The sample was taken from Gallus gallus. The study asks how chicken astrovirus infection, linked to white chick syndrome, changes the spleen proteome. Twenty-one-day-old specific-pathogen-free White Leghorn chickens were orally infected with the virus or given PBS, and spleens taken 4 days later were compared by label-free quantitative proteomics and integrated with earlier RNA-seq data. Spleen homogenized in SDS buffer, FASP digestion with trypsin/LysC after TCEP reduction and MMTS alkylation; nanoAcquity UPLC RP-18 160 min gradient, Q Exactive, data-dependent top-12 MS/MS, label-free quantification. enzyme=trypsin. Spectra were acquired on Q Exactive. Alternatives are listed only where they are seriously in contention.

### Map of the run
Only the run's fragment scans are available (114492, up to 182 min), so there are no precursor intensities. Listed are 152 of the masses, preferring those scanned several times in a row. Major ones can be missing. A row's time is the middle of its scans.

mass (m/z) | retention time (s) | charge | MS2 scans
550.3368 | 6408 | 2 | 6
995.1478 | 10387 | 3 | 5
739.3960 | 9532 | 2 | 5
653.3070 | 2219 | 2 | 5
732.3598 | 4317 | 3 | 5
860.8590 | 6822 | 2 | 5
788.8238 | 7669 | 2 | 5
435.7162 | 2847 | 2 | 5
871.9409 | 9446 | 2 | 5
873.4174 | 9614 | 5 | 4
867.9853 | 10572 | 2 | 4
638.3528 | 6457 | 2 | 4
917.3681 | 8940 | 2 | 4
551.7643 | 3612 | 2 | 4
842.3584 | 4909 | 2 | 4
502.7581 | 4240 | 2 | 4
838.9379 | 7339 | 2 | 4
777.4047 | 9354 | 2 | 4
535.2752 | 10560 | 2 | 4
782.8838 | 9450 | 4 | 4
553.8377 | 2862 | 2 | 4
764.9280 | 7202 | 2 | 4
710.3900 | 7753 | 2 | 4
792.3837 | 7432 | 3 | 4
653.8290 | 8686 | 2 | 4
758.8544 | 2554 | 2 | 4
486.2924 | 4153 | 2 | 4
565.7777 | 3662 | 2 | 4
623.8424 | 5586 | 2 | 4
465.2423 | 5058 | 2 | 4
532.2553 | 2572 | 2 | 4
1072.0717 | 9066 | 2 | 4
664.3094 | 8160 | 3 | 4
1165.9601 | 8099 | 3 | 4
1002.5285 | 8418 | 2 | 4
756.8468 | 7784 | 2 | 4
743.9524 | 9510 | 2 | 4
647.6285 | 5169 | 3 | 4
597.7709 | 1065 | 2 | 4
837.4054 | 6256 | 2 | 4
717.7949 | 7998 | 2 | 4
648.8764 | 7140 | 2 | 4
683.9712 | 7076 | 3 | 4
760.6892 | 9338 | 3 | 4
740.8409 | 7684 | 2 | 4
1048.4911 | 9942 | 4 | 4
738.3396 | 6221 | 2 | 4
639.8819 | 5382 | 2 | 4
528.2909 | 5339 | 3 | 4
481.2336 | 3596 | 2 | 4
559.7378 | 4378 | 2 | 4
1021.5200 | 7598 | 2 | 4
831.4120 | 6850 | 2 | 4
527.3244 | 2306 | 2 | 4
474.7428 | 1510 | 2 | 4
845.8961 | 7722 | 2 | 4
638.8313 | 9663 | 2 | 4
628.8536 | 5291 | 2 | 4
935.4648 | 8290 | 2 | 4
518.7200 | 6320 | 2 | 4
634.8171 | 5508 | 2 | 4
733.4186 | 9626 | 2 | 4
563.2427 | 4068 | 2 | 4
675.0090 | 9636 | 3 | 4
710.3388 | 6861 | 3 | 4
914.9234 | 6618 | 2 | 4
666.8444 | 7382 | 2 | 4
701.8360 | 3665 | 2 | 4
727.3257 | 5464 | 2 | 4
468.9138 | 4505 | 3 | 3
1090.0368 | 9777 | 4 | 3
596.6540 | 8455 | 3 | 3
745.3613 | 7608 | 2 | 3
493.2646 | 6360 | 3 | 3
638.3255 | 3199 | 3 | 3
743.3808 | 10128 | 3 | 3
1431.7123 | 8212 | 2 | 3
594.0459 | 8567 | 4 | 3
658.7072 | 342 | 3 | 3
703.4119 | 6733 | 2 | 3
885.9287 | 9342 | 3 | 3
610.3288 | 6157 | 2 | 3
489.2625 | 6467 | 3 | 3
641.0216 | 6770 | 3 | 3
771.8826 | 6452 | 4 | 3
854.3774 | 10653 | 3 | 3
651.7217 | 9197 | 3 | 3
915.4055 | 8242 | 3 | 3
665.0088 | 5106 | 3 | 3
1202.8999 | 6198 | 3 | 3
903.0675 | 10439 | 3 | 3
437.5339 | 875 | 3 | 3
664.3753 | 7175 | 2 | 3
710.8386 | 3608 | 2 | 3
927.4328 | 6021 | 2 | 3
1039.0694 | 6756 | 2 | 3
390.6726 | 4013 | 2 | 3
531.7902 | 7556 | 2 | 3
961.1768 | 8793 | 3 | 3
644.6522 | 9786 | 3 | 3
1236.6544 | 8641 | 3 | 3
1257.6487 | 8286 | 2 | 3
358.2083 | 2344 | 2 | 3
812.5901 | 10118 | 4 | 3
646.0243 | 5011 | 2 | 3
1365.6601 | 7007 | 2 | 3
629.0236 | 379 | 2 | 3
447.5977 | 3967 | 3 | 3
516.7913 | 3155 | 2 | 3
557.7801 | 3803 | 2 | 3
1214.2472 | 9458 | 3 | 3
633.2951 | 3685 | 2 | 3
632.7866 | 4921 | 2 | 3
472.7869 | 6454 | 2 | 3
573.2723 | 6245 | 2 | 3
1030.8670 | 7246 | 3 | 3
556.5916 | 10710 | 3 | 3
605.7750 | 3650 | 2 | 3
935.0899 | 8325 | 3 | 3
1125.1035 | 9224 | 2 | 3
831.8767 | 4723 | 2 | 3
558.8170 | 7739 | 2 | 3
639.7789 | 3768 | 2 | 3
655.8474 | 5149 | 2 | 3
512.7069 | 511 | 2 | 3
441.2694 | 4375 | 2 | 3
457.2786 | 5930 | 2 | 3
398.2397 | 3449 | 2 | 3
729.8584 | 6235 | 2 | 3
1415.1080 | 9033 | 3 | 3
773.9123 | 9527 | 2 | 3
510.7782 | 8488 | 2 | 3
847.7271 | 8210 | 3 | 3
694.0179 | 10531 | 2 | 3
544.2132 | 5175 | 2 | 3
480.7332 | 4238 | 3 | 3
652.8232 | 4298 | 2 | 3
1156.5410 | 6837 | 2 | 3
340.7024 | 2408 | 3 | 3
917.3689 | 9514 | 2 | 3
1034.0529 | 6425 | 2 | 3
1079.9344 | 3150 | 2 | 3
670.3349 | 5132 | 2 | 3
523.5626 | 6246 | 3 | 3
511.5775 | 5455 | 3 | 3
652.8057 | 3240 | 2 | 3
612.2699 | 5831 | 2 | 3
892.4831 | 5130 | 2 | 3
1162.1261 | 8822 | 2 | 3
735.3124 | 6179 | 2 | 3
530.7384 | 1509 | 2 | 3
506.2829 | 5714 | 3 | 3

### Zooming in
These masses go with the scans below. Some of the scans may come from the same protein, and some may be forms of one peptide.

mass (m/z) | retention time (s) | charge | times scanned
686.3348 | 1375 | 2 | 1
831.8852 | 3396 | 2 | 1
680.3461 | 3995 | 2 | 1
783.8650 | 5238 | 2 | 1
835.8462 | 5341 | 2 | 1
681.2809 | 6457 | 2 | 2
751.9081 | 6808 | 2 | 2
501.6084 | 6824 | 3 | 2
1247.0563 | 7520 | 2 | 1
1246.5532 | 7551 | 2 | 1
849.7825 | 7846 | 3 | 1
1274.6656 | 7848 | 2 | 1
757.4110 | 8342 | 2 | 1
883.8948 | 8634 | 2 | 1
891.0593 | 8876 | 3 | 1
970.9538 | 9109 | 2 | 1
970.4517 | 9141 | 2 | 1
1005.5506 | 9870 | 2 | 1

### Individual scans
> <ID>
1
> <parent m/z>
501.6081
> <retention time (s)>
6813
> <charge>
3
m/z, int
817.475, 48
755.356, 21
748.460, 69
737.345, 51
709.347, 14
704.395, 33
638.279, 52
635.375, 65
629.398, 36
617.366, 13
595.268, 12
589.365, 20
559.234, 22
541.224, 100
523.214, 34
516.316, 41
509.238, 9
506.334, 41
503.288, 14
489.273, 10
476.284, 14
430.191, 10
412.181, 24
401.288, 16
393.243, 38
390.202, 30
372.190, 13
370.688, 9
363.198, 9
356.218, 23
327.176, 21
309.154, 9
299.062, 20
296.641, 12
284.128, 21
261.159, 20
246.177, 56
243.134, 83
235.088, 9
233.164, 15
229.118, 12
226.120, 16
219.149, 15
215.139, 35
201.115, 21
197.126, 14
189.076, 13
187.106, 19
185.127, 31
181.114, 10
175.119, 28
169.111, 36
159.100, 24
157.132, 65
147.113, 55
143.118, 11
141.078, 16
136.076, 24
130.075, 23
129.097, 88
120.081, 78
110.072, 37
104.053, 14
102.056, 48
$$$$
Fragment matches: 147.113 -> y1+ +K; 246.177 -> y2+ +V; 393.243 -> y3+ +F; 197.126 -> y3++; 506.334 -> y4+ +L; 635.375 -> y5+ +E; 748.460 -> y6+ +I; 430.191 -> b4+; 559.234 -> b5+ +E; 755.356 -> b7+ +PV; 617.366 -> y5-H2O+; 412.181 -> b4-H2O+; 541.224 -> b5-H2O+; 638.279 -> b6-H2O+; 737.345 -> b7-H2O+; 102.056 -> a1+; 215.139 -> IE-CO internal; 233.164 -> LF-CO internal; 243.134 -> IE internal; 261.159 -> LF internal; 356.218 -> IEL internal; 372.190 -> ELF-H2O internal; 390.202 -> ELF internal; 489.273 -> ELFV internal; 503.288 -> IELF internal; 120.081 -> imm F
Best match: EGDKEPVIELFVK
Reliability: near certain, 99%
Protein: Chloride intracellular channel 4 (CLIC4, A0A8V0Z0D3)

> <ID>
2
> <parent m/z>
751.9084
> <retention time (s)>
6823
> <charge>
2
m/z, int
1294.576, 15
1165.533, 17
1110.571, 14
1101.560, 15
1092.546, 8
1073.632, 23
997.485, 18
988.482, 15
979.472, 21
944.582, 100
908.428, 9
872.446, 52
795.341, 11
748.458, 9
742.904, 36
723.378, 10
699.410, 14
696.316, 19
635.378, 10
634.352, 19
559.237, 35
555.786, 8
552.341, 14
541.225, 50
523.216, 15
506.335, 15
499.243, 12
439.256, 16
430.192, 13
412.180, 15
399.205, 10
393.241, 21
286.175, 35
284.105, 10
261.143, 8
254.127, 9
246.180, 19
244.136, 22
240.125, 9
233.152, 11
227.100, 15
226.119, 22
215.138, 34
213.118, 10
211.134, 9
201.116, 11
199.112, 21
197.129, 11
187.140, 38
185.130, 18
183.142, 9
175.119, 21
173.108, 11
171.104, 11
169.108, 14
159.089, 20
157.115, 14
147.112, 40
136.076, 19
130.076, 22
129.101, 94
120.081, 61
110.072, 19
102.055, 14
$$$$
The same neutral mass as scan 1, at another charge and at about the same time. The peaks in common include scan 1's b4+, b5+, y1+, y2+, y4+, y5+ and y6+.
Fragment matches: 147.112 -> y1+ +K; 246.180 -> y2+ +V; 506.335 -> y4+ +LF; 635.378 -> y5+ +E; 748.458 -> y6+ +I; 944.582 -> y8+ +PV; 1073.632 -> y9+ +E; 430.192 -> b4+; 559.237 -> b5+ +E; 997.485 -> b9+; 499.243 -> b9++; 1110.571 -> b10+ +L; 555.786 -> b10++; 129.101 -> y1-H2O+; 412.180 -> b4-H2O+; 541.225 -> b5-H2O+; 979.472 -> b9-H2O+; 1092.546 -> b10-H2O+; 102.055 -> a1+; 742.904 -> precursor-H2O++; 439.256 -> EPVI internal; 552.341 -> PVIEL internal; 699.410 -> PVIELF internal; 120.081 -> imm F
Best match: EGDKEPVIELFVK
Reliability: near certain, 99%
Protein: Chloride intracellular channel 4 (CLIC4, A0A8V0Z0D3)

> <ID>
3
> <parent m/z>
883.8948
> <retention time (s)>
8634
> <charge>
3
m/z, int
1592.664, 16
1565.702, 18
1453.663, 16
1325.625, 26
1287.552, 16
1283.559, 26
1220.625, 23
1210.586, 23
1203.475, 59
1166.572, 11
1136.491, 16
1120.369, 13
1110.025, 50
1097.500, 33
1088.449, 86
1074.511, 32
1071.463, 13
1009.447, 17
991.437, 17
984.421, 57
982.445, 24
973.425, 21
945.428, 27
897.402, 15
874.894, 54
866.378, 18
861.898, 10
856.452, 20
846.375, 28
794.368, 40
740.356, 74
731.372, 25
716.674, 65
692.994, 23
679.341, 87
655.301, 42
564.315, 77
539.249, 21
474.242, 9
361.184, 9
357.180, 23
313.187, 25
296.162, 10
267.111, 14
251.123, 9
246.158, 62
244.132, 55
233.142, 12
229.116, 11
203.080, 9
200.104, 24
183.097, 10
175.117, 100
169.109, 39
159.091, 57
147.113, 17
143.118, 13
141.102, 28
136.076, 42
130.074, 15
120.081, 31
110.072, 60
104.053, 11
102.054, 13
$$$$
Fragment matches: no ion series assigned
Best match: no peptide assigned

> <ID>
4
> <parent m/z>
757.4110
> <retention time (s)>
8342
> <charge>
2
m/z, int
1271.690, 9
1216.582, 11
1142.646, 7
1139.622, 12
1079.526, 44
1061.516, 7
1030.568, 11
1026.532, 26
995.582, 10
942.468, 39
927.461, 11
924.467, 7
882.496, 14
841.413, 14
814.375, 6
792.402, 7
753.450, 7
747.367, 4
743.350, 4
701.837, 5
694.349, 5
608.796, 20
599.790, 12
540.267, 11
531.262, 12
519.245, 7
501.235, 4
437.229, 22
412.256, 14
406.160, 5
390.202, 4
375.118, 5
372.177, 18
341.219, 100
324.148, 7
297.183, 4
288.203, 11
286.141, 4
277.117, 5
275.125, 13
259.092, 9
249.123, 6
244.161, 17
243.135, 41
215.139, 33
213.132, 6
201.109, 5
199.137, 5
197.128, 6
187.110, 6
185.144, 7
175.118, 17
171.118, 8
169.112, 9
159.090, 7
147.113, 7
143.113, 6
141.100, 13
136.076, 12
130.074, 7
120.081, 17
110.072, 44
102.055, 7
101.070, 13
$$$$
Fragment matches: 147.113 -> y1+ +K; 341.219 -> y3+ +PP; 412.256 -> y4+ +A; 753.450 -> y7+ +EVL; 882.496 -> y8+ +E; 995.582 -> y9+ +L; 1142.646 -> y10+ +F; 1271.690 -> y11+ +E; 243.135 -> b2+ +IE; 372.177 -> b3+ +E; 519.245 -> b4+ +F; 501.235 -> b4-H2O+; 215.139 -> a2+; 390.202 -> EFL internal; 406.160 -> EEF internal; 102.055 -> imm E; 120.081 -> imm F
Best match: IEEFLEEVLAPPK
Reliability: near certain, 99%
Protein: Chloride intracellular channel 4 (CLIC4, A0A8V0Z0D3)

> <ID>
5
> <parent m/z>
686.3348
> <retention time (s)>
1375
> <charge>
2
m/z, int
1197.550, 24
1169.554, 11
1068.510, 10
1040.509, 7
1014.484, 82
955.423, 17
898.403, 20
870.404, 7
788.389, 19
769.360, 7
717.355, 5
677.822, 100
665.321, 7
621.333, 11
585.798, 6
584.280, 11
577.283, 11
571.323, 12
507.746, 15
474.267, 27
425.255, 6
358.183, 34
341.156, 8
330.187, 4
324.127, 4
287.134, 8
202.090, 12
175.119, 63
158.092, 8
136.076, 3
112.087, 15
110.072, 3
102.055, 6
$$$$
Fragment matches: 175.119 -> y1+ +R; 474.267 -> y4+ +GLE; 717.355 -> y6+ +NE; 788.389 -> y7+ +A; 1014.484 -> y9+ +PE; 507.746 -> y9++; 585.798 -> y10++ +R; 358.183 -> b3+ +NSR; 584.280 -> b5+ +PE; 769.360 -> b7+ +AN; 898.403 -> b8+ +E; 955.423 -> b9+ +G; 1068.510 -> b10+ +L; 1197.550 -> b11+ +E; 158.092 -> y1-NH3+; 287.134 -> y2-NH3+; 577.283 -> y10-NH3++; 341.156 -> b3-NH3+; 330.187 -> a3+; 870.404 -> a8+; 1040.509 -> a10+; 1169.554 -> a11+; 677.822 -> precursor-NH3++; 102.055 -> imm E; 112.087 -> imm R-NH3
Best match: NSRPEANEGLER
Reliability: near certain, 99%
Protein: Chloride intracellular channel 4 (CLIC4, A0A8V0Z0D3)

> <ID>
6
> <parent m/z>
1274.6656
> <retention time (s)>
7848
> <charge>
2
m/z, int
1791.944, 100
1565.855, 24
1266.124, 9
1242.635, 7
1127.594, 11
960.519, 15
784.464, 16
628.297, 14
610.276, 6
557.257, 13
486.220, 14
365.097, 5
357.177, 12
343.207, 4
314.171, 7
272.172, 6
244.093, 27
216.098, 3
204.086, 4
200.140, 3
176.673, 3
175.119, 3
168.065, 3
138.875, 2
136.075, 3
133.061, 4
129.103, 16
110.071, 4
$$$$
Fragment matches: 175.119 -> y1+ +R; 272.172 -> y2+ +P; 343.207 -> y3+ +A; 784.464 -> y7+; 1242.635 -> y11+; 1565.855 -> y14+ +PII; 1791.944 -> y16+ +PE; 960.519 -> y17++ +K; 244.093 -> b2+ +DQ; 357.177 -> b3+ +L; 486.220 -> b4+ +E; 557.257 -> b5+ +A; 628.297 -> b6+ +A; 216.098 -> a2+; 200.140 -> AK internal; 314.171 -> LEA internal
Best match: DQLEAAKPEPIIDEVDLTNLAPR at M+1
Reliability: near certain, 99%
Protein: Coiled-coil domain containing 12 (CCDC12, A0A8V1A614)

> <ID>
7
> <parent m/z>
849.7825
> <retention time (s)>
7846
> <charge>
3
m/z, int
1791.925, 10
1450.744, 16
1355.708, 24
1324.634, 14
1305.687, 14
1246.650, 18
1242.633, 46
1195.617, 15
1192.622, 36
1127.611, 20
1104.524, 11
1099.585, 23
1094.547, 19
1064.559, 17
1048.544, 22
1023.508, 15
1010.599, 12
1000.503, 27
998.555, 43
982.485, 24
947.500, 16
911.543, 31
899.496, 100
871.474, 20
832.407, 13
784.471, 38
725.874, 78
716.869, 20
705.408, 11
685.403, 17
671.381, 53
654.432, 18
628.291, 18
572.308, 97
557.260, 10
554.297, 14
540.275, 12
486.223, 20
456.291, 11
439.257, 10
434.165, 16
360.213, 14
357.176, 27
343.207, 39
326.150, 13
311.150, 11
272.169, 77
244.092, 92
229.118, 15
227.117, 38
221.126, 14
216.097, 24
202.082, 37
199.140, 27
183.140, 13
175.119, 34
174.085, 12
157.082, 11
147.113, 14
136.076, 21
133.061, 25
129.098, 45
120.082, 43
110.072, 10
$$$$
Fragment matches: 175.119 -> y1+ +R; 272.169 -> y2+ +P; 343.207 -> y3+ +A; 456.291 -> y4+ +L; 671.381 -> y6+ +TN; 784.471 -> y7+ +L; 899.496 -> y8+ +D; 998.555 -> y9+ +V; 1127.611 -> y10+ +E; 1242.633 -> y11+ +D; 1355.708 -> y12+ +I; 1791.925 -> y16+; 244.092 -> b2+ +DQ; 357.176 -> b3+ +L; 486.223 -> b4+ +E; 557.260 -> b5+ +A; 628.291 -> b6+ +A; 982.485 -> b9+ +KPE; 540.275 -> b10++ +P; 1192.622 -> b11+ +I; 1305.687 -> b12+ +I; 1094.547 -> b20-NH3++; 216.097 -> a2+; 229.118 -> ID internal; 439.257 -> PIID internal
Best match: DQLEAAKPEPIIDEVDLTNLAPR
Reliability: near certain, 99%
Protein: Coiled-coil domain containing 12 (CCDC12, A0A8V1A614)
Probable co-eluting peptide: FTPGTFTNQIQAAFR, charge 2, m/z 849.94; its peaks: 705.408 -> y6+; 947.500 -> y8+; 1195.617 -> y10+; 1450.744 -> y13+

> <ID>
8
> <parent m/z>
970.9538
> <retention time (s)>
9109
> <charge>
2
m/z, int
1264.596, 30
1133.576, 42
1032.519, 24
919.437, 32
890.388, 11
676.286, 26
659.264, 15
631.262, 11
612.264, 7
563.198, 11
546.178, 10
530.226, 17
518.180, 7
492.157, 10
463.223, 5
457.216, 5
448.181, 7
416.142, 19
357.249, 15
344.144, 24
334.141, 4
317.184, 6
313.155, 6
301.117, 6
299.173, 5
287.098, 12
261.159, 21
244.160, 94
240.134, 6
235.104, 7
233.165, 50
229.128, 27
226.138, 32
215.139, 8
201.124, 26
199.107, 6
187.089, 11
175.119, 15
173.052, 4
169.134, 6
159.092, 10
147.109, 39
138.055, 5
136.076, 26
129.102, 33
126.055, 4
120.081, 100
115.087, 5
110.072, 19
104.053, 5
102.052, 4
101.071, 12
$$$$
Fragment matches: 357.249 -> y3+ +LPK; 919.437 -> y8+; 1032.519 -> y9+ +L; 1133.576 -> y10+ +T; 1264.596 -> y11+ +M; 261.159 -> b2+ +FL; 676.286 -> b6+; 129.102 -> y1-H2O+; 530.226 -> b5-NH3+; 659.264 -> b6-NH3+; 233.165 -> a2+; 215.139 -> TL internal; 287.098 -> DGN internal; 416.142 -> DGNE internal; 492.157 -> DC[+45.9877]NL internal; 104.053 -> imm M; 120.081 -> imm F
Best match: FLDGNEMTLADC[+45.9877]NLLPK at M+1
Reliability: very likely, 90%
Protein: Chloride intracellular channel 4 (CLIC4, A0A8V0Z0D3)

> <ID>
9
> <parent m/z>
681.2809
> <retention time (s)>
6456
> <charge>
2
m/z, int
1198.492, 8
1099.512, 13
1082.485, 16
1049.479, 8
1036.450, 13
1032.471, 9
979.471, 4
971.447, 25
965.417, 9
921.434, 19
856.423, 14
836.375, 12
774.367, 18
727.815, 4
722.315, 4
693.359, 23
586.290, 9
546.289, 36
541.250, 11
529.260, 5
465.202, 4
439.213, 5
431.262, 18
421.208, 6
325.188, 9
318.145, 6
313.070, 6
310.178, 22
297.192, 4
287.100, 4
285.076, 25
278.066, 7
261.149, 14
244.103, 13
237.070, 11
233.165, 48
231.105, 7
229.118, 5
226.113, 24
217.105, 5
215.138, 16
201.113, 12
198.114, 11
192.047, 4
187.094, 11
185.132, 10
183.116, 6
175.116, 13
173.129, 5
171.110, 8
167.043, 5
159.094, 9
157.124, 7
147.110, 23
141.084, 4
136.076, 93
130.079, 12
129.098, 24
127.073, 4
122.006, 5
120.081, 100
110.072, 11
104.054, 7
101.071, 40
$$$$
Fragment matches: 147.110 -> y1+ +K; 310.178 -> y2+ +Y; 439.213 -> y3+ +E; 586.290 -> y4+ +F; 774.367 -> y6+ +ST; 921.434 -> y7+ +F; 1049.479 -> y8+ +Q; 1198.492 -> y9+ +C[+45.9877]; 313.070 -> b2+ +YC[+45.9877]; 421.208 -> y3-H2O+; 1032.471 -> y8-NH3+; 285.076 -> a2+; 465.202 -> STFE internal; 101.071 -> imm Q; 120.081 -> imm F; 136.076 -> imm Y
Best match: YC[+45.9877]QFSTFEYK
Reliability: near certain, 99%
Protein: Dickkopf-related protein 3 (DKK3, Q90839)

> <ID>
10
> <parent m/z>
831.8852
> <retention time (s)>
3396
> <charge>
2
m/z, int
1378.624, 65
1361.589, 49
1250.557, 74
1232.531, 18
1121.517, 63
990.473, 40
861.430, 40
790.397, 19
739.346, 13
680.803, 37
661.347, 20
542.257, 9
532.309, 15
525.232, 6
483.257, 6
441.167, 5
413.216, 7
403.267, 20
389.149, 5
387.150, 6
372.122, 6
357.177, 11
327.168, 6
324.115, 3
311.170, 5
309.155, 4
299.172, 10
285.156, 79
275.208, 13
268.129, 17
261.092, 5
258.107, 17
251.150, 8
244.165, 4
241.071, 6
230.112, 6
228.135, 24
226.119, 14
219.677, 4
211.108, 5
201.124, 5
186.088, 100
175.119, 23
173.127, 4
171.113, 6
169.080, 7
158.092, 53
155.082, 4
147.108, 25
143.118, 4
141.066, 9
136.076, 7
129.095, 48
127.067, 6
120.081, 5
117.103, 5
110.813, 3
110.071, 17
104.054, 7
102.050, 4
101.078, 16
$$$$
Fragment matches: 275.208 -> y2+ +KK; 403.267 -> y4+ +GA; 532.309 -> y5+ +E; 661.347 -> y6+ +E; 790.397 -> y7+ +E; 861.430 -> y8+ +A; 990.473 -> y9+ +E; 1121.517 -> y10+ +M; 1250.557 -> y11+ +E; 1378.624 -> y12+ +Q; 739.346 -> y13++ +V; 186.088 -> b2+ +NA; 285.156 -> b3+ +V; 413.216 -> b4+ +Q; 542.257 -> b5+ +E; 1361.589 -> y12-NH3+; 680.803 -> y12-H2O++; 268.129 -> b3-NH3+; 525.232 -> b5-NH3+; 158.092 -> a2+; 143.118 -> AV-CO internal; 171.113 -> AV internal; 228.135 -> VQ internal; 230.112 -> QE-CO internal; 258.107 -> QE internal; 261.092 -> EM internal; 299.172 -> AVQ internal; 357.177 -> VQE internal; 387.150 -> EEGA internal; 389.149 -> QEM internal; 104.054 -> imm M
Best match: NAVQEMEAEEEGAKK
Reliability: near certain, 99%
Protein: Dickkopf-related protein 3 (DKK3, Q90839)

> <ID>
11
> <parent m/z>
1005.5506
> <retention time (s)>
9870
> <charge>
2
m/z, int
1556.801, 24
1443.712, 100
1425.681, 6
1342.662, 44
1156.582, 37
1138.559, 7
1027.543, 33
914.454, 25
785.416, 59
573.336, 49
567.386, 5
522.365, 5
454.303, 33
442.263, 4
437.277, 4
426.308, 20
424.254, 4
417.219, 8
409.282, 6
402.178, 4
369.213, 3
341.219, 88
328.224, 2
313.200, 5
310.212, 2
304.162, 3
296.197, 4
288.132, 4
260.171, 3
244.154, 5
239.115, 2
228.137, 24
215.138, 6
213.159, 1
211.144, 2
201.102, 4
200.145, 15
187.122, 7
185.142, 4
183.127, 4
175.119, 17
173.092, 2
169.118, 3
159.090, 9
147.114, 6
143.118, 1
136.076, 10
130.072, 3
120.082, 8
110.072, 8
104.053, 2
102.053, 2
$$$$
Fragment matches: 175.119 -> y1+ +R; 304.162 -> y2+ +E; 573.336 -> y5+ +GVL; 785.416 -> y7+ +PD; 914.454 -> y8+ +E; 1027.543 -> y9+ +L; 1156.582 -> y10+ +E; 1342.662 -> y11+ +W; 1443.712 -> y12+ +T; 1556.801 -> y13+ +I; 341.219 -> b3+ +LLN; 454.303 -> b4+ +L; 567.386 -> b5+ +I; 437.277 -> b4-NH3+; 426.308 -> a4+; 213.159 -> VL internal; 215.138 -> IT internal; 288.132 -> TW internal; 310.212 -> LIT-H2O internal; 328.224 -> LIT internal; 442.263 -> NLIT internal; 159.090 -> imm W
Best match: LLNLITWELEPDGVLER
Reliability: near certain, 99%
Protein: Dickkopf-related protein 3 (DKK3, Q90839)

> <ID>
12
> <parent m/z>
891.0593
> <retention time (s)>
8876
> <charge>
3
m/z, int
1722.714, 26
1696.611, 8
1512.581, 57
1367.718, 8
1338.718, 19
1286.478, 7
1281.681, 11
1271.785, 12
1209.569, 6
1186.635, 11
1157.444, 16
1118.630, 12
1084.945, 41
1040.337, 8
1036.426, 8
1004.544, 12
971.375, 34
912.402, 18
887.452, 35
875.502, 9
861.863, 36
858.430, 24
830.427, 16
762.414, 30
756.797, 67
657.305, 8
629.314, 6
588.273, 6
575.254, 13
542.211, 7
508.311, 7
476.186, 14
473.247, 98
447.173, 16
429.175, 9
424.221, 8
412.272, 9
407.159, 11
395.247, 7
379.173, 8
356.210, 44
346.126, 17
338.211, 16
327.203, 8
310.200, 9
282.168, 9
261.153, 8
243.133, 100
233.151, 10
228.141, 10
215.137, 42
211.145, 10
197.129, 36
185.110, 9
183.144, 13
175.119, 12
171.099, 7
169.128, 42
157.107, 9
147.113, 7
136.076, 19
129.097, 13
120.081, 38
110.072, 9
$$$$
Fragment matches: 175.119 -> y1+ +R; 473.247 -> y4+ +PSN; 588.273 -> y5+ +D; 971.375 -> y8+ +PC[+45.9877]H; 1157.444 -> y10+ +GE; 1286.478 -> y11+ +E; 1512.581 -> y13+ +PE; 756.797 -> y13++; 1722.714 -> y15+ +PL; 861.863 -> y15++; 1036.426 -> y18++ +VC[+45.9877]T; 1084.945 -> y19++ +P; 243.133 -> b2+ +EL; 157.107 -> y1-H2O+; 338.211 -> b3-H2O+; 215.137 -> a2+; 197.129 -> PV internal; 211.145 -> PL internal; 346.126 -> PVC[+45.9877] internal; 447.173 -> PVC[+45.9877]T internal; 542.211 -> PEEGE internal; 657.305 -> PVC[+45.9877]TPL internal; 110.072 -> imm H; 120.081 -> imm F
Best match: ELLFPVC[+45.9877]TPLPEEGEPC[+45.9877]HDPSNR
Reliability: near certain, 99%
Protein: Dickkopf-related protein 3 (DKK3, Q90839)

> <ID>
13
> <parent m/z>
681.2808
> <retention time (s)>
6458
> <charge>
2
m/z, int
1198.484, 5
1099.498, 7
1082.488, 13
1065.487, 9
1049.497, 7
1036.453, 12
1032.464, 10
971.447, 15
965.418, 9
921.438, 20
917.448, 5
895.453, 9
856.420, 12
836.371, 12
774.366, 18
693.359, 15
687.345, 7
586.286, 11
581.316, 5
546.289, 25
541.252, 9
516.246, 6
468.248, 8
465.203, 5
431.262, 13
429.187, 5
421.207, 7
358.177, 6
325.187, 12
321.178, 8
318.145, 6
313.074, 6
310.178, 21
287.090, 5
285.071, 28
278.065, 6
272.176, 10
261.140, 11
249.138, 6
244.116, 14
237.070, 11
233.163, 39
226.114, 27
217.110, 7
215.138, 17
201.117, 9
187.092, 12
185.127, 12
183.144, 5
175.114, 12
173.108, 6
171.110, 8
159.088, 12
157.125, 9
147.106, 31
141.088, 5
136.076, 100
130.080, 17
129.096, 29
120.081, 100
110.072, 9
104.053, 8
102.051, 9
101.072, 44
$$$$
Same precursor as scan 9 and at about the same time. Shared peaks include that scan's y2+, y4+, y6+, y7+, y8+ and y9+.
Fragment matches: 310.178 -> y2+ +YK; 586.286 -> y4+ +FE; 687.345 -> y5+ +T; 774.366 -> y6+ +S; 921.438 -> y7+ +F; 1049.497 -> y8+ +Q; 1198.484 -> y9+ +C[+45.9877]; 421.207 -> y3-H2O+; 1032.464 -> y8-NH3+; 516.246 -> y8-H2O++; 285.071 -> a2+; 101.072 -> imm Q; 120.081 -> imm F; 136.076 -> imm Y
Best match: YC[+45.9877]QFSTFEYK
Reliability: near certain, 99%
Protein: Dickkopf-related protein 3 (DKK3, Q90839)

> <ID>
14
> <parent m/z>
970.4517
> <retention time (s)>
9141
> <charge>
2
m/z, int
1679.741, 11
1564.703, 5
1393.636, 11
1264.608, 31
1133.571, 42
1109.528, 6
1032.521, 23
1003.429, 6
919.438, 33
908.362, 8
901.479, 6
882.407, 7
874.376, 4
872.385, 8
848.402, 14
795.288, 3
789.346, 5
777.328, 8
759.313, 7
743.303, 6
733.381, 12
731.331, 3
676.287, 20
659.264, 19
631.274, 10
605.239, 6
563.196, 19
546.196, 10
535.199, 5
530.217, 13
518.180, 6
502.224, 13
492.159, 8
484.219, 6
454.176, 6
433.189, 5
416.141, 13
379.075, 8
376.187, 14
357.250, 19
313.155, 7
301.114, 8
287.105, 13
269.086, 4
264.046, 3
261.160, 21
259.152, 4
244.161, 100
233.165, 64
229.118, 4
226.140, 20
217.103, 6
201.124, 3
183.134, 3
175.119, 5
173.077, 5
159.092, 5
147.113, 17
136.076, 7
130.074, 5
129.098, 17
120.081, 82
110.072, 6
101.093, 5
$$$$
Fragment matches: 147.113 -> y1+ +K; 357.250 -> y3+ +LP; 733.381 -> y6+ +C[+45.9877]NL; 848.402 -> y7+ +D; 919.438 -> y8+ +A; 1032.521 -> y9+ +L; 1133.571 -> y10+ +T; 1264.608 -> y11+ +M; 1564.703 -> y14+ +GNE; 1679.741 -> y15+ +D; 261.160 -> b2+ +FL; 376.187 -> b3+ +D; 676.287 -> b6+ +GNE; 659.264 -> b6-NH3+; 233.165 -> a2+; 201.124 -> LD-CO internal; 229.118 -> LD internal; 264.046 -> C[+45.9877]N internal; 301.114 -> GNE internal; 379.075 -> DC[+45.9877]N internal; 416.141 -> DGNE internal; 492.159 -> DC[+45.9877]NL internal; 120.081 -> imm F
Best match: FLDGNEMTLADC[+45.9877]NLLPK
Reliability: near certain, 99%
Protein: Chloride intracellular channel 4 (CLIC4, A0A8V0Z0D3)

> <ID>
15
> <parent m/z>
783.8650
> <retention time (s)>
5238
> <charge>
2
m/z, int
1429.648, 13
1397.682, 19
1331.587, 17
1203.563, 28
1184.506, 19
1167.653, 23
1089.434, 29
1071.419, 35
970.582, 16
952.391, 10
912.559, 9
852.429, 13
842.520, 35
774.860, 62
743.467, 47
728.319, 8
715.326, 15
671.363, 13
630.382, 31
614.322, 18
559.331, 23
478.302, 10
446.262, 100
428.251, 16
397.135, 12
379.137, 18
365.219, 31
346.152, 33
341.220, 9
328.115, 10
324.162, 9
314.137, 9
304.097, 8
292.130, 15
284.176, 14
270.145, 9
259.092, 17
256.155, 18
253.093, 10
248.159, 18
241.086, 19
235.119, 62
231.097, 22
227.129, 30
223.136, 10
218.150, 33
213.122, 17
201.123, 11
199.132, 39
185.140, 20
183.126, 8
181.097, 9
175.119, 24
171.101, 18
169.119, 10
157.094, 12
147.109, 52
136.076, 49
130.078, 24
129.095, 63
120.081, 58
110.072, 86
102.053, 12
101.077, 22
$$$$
Fragment matches: 218.150 -> y2+ +AK; 365.219 -> y3+ +F; 478.302 -> y4+ +I; 852.429 -> y8+; 1203.563 -> y11+ +SYT; 1429.648 -> y13+ +PE; 235.119 -> b2+ +HP; 1089.434 -> b10+; 201.123 -> y2-NH3+; 346.152 -> b3-H2O+; 1071.419 -> b10-H2O+; 1184.506 -> b11-H2O+; 1331.587 -> b12-H2O+; 774.860 -> precursor-H2O++; 304.097 -> GMD internal; 314.137 -> PES internal; 110.072 -> imm H; 120.081 -> imm F; 136.076 -> imm Y
Best match: HPESYTAGMDIFAK
Reliability: near certain, 99%
Protein: Chloride intracellular channel 4 (CLIC4, A0A8V0Z0D3)

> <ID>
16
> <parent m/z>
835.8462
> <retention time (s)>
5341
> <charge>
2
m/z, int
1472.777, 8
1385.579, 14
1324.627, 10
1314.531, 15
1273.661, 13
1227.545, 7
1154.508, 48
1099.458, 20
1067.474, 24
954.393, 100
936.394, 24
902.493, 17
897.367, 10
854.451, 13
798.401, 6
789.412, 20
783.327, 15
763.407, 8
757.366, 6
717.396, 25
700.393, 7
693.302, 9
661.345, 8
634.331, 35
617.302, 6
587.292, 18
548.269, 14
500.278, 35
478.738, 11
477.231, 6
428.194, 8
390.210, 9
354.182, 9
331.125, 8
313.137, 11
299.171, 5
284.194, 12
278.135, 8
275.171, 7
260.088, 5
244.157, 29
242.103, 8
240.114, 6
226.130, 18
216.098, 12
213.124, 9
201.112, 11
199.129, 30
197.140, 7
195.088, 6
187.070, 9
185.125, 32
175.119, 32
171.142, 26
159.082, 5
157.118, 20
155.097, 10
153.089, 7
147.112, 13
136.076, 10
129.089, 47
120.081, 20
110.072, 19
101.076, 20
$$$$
Fragment matches: 175.119 -> y1+ +R; 390.210 -> y3+ +SQ; 634.331 -> y5+ +PF; 783.327 -> y6+ +C[+45.9877]; 897.367 -> y7+ +N; 954.393 -> y8+ +G; 1067.474 -> y9+ +I; 1154.508 -> y10+ +S; 216.098 -> b3+ +AGS; 331.125 -> b4+ +D; 617.302 -> y5-NH3+; 260.088 -> GSD internal; 120.081 -> imm F
Best match: AGSDGESIGNC[+45.9877]PFSQR
Reliability: near certain, 99%
Protein: Chloride intracellular channel 4 (CLIC4, A0A8V0Z0D3)
Probable co-eluting peptide: VVAQSGNIIAGIANESK, charge 2, m/z 835.95; its peaks: 147.112 -> y1+; 477.231 -> y4+; 548.269 -> y5+; 789.412 -> y8+; 902.493 -> y9+; 1472.777 -> y15+

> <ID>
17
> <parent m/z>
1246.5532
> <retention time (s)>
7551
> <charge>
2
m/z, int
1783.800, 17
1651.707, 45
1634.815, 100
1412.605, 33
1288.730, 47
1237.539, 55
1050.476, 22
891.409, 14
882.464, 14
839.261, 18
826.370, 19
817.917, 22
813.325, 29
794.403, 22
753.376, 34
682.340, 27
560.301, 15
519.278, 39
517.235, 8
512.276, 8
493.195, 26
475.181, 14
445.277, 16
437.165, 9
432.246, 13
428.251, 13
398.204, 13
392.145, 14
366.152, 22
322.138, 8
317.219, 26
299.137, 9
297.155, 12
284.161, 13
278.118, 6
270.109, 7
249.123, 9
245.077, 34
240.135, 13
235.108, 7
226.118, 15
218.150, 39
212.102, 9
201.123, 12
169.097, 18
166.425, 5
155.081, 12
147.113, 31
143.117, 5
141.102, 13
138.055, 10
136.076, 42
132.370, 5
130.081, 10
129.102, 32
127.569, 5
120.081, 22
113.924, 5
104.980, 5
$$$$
Fragment matches: 147.113 -> y1+ +K; 218.150 -> y2+ +A; 317.219 -> y3+ +V; 432.246 -> y4+ +D; 519.278 -> y5+ +S; 682.340 -> y6+ +Y; 753.376 -> y7+ +A; 1634.815 -> y15+; 817.917 -> y15++; 1783.800 -> y16+ +C[+45.9877]; 1050.476 -> y19++ +TNT; 245.077 -> b2+ +DE; 392.145 -> b3+ +F; 493.195 -> b4+ +T; 813.325 -> b14++; 129.102 -> y1-H2O+; 201.123 -> y2-NH3+; 475.181 -> b4-H2O+; 839.261 -> b7-H2O+; 1237.539 -> precursor-NH3++; 155.081 -> PG internal; 235.108 -> AY internal; 249.123 -> FT internal; 270.109 -> PGD internal; 322.138 -> AYS internal; 398.204 -> PGDK internal; 437.165 -> AYSD internal; 120.081 -> imm F; 136.076 -> imm Y
Best match: DEFTNTC[+45.9877]PGDKEIEIAYSDVAK at M+1
Reliability: near certain, 99%
Protein: Chloride intracellular channel 4 (CLIC4, A0A8V0Z0D3)

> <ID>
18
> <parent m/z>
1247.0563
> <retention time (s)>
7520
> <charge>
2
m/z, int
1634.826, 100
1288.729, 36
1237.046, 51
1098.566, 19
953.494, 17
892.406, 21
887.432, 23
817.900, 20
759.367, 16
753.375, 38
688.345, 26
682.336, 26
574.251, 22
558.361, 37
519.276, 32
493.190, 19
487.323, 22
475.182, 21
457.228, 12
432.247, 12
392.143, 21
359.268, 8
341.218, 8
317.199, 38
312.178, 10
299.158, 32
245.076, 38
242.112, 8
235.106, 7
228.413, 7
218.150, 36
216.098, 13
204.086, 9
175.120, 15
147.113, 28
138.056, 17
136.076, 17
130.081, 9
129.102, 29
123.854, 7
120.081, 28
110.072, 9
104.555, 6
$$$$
Fragment matches: 147.113 -> y1+ +K; 218.150 -> y2+ +A; 432.247 -> y4+ +DV; 519.276 -> y5+ +S; 682.336 -> y6+ +Y; 753.375 -> y7+ +A; 1634.826 -> y15+; 892.406 -> y16++ +C[+45.9877]; 245.076 -> b2+ +DE; 392.143 -> b3+ +F; 493.190 -> b4+ +T; 129.102 -> y1-H2O+; 475.182 -> b4-H2O+; 1237.046 -> precursor-H2O++; 216.098 -> TN internal; 235.106 -> AY internal; 120.081 -> imm F; 136.076 -> imm Y
Best match: DEFTNTC[+45.9877]PGDKEIEIAYSDVAK at M+2
Reliability: near certain, 98%
Protein: Chloride intracellular channel 4 (CLIC4, A0A8V0Z0D3)

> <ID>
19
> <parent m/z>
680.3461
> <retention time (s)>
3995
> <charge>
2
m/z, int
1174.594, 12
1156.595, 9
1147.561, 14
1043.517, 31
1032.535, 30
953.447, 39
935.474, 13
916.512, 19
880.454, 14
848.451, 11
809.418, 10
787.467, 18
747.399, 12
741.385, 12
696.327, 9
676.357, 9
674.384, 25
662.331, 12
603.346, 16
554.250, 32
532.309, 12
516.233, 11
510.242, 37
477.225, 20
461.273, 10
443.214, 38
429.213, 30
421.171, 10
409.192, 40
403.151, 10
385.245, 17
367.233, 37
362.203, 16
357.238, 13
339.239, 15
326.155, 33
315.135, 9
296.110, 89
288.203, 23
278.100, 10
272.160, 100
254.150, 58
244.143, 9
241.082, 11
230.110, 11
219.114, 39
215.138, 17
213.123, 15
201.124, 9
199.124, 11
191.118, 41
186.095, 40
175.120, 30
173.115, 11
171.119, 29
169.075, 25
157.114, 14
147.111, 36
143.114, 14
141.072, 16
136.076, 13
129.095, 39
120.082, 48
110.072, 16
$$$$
Fragment matches: 147.111 -> y1+ +K; 362.203 -> y4+ +GSA; 461.273 -> y5+ +V; 532.309 -> y6+ +A; 603.346 -> y7+ +A; 674.384 -> y8+ +A; 787.467 -> y9+ +L; 916.512 -> y10+ +E; 1174.594 -> y12+ +EE; 201.124 -> y2-NH3+; 1156.595 -> y12-H2O+
Best match: GQEEELAAAVGSAK
Reliability: very likely, 90%
Protein: Coiled-coil domain containing 12 (CCDC12, A0A8V1A614)

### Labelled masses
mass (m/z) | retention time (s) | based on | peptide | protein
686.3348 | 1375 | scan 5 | NSRPEANEGLER | CLIC4
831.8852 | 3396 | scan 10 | NAVQEMEAEEEGAKK | DKK3
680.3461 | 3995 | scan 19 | GQEEELAAAVGSAK | CCDC12
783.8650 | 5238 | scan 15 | HPESYTAGMDIFAK | CLIC4
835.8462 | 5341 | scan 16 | AGSDGESIGNC[+45.9877]PFSQR | CLIC4
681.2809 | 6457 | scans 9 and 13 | YC[+45.9877]QFSTFEYK | DKK3
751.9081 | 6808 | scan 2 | EGDKEPVIELFVK | CLIC4
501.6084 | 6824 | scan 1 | EGDKEPVIELFVK | CLIC4
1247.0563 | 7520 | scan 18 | DEFTNTC[+45.9877]PGDKEIEIAYSDVAK at M+2 | CLIC4
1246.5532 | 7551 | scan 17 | DEFTNTC[+45.9877]PGDKEIEIAYSDVAK at M+1 | CLIC4
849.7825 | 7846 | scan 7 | DQLEAAKPEPIIDEVDLTNLAPR | CCDC12
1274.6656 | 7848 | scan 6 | DQLEAAKPEPIIDEVDLTNLAPR at M+1 | CCDC12
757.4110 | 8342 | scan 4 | IEEFLEEVLAPPK | CLIC4
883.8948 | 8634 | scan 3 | unknown | -
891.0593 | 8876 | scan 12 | ELLFPVC[+45.9877]TPLPEEGEPC[+45.9877]HDPSNR | DKK3
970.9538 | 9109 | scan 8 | FLDGNEMTLADC[+45.9877]NLLPK at M+1 | CLIC4
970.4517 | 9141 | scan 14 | FLDGNEMTLADC[+45.9877]NLLPK | CLIC4
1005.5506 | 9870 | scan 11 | LLNLITWELEPDGVLER | DKK3

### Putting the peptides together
- Scans 1, 2, 4, 5, 8, 14, 15, 16, 17 and 18: 7 peptides of Chloride intracellular channel 4 (CLIC4, A0A8V0Z0D3). These scans cover residues 12-24, 86-101, 152-164, 172-185, 192-203, 239-255 and 289-310 of its 314 residues.
- Scans 6, 7 and 19: 2 peptides of Coiled-coil domain containing 12 (CCDC12, A0A8V1A614). These scans cover residues 149-171 and 206-219 of its 226 residues.
- Scans 9, 10, 11, 12 and 13: 4 peptides of Dickkopf-related protein 3 (DKK3, Q90839). These scans cover residues 59-73, 150-159 and 217-256 of its 350 residues.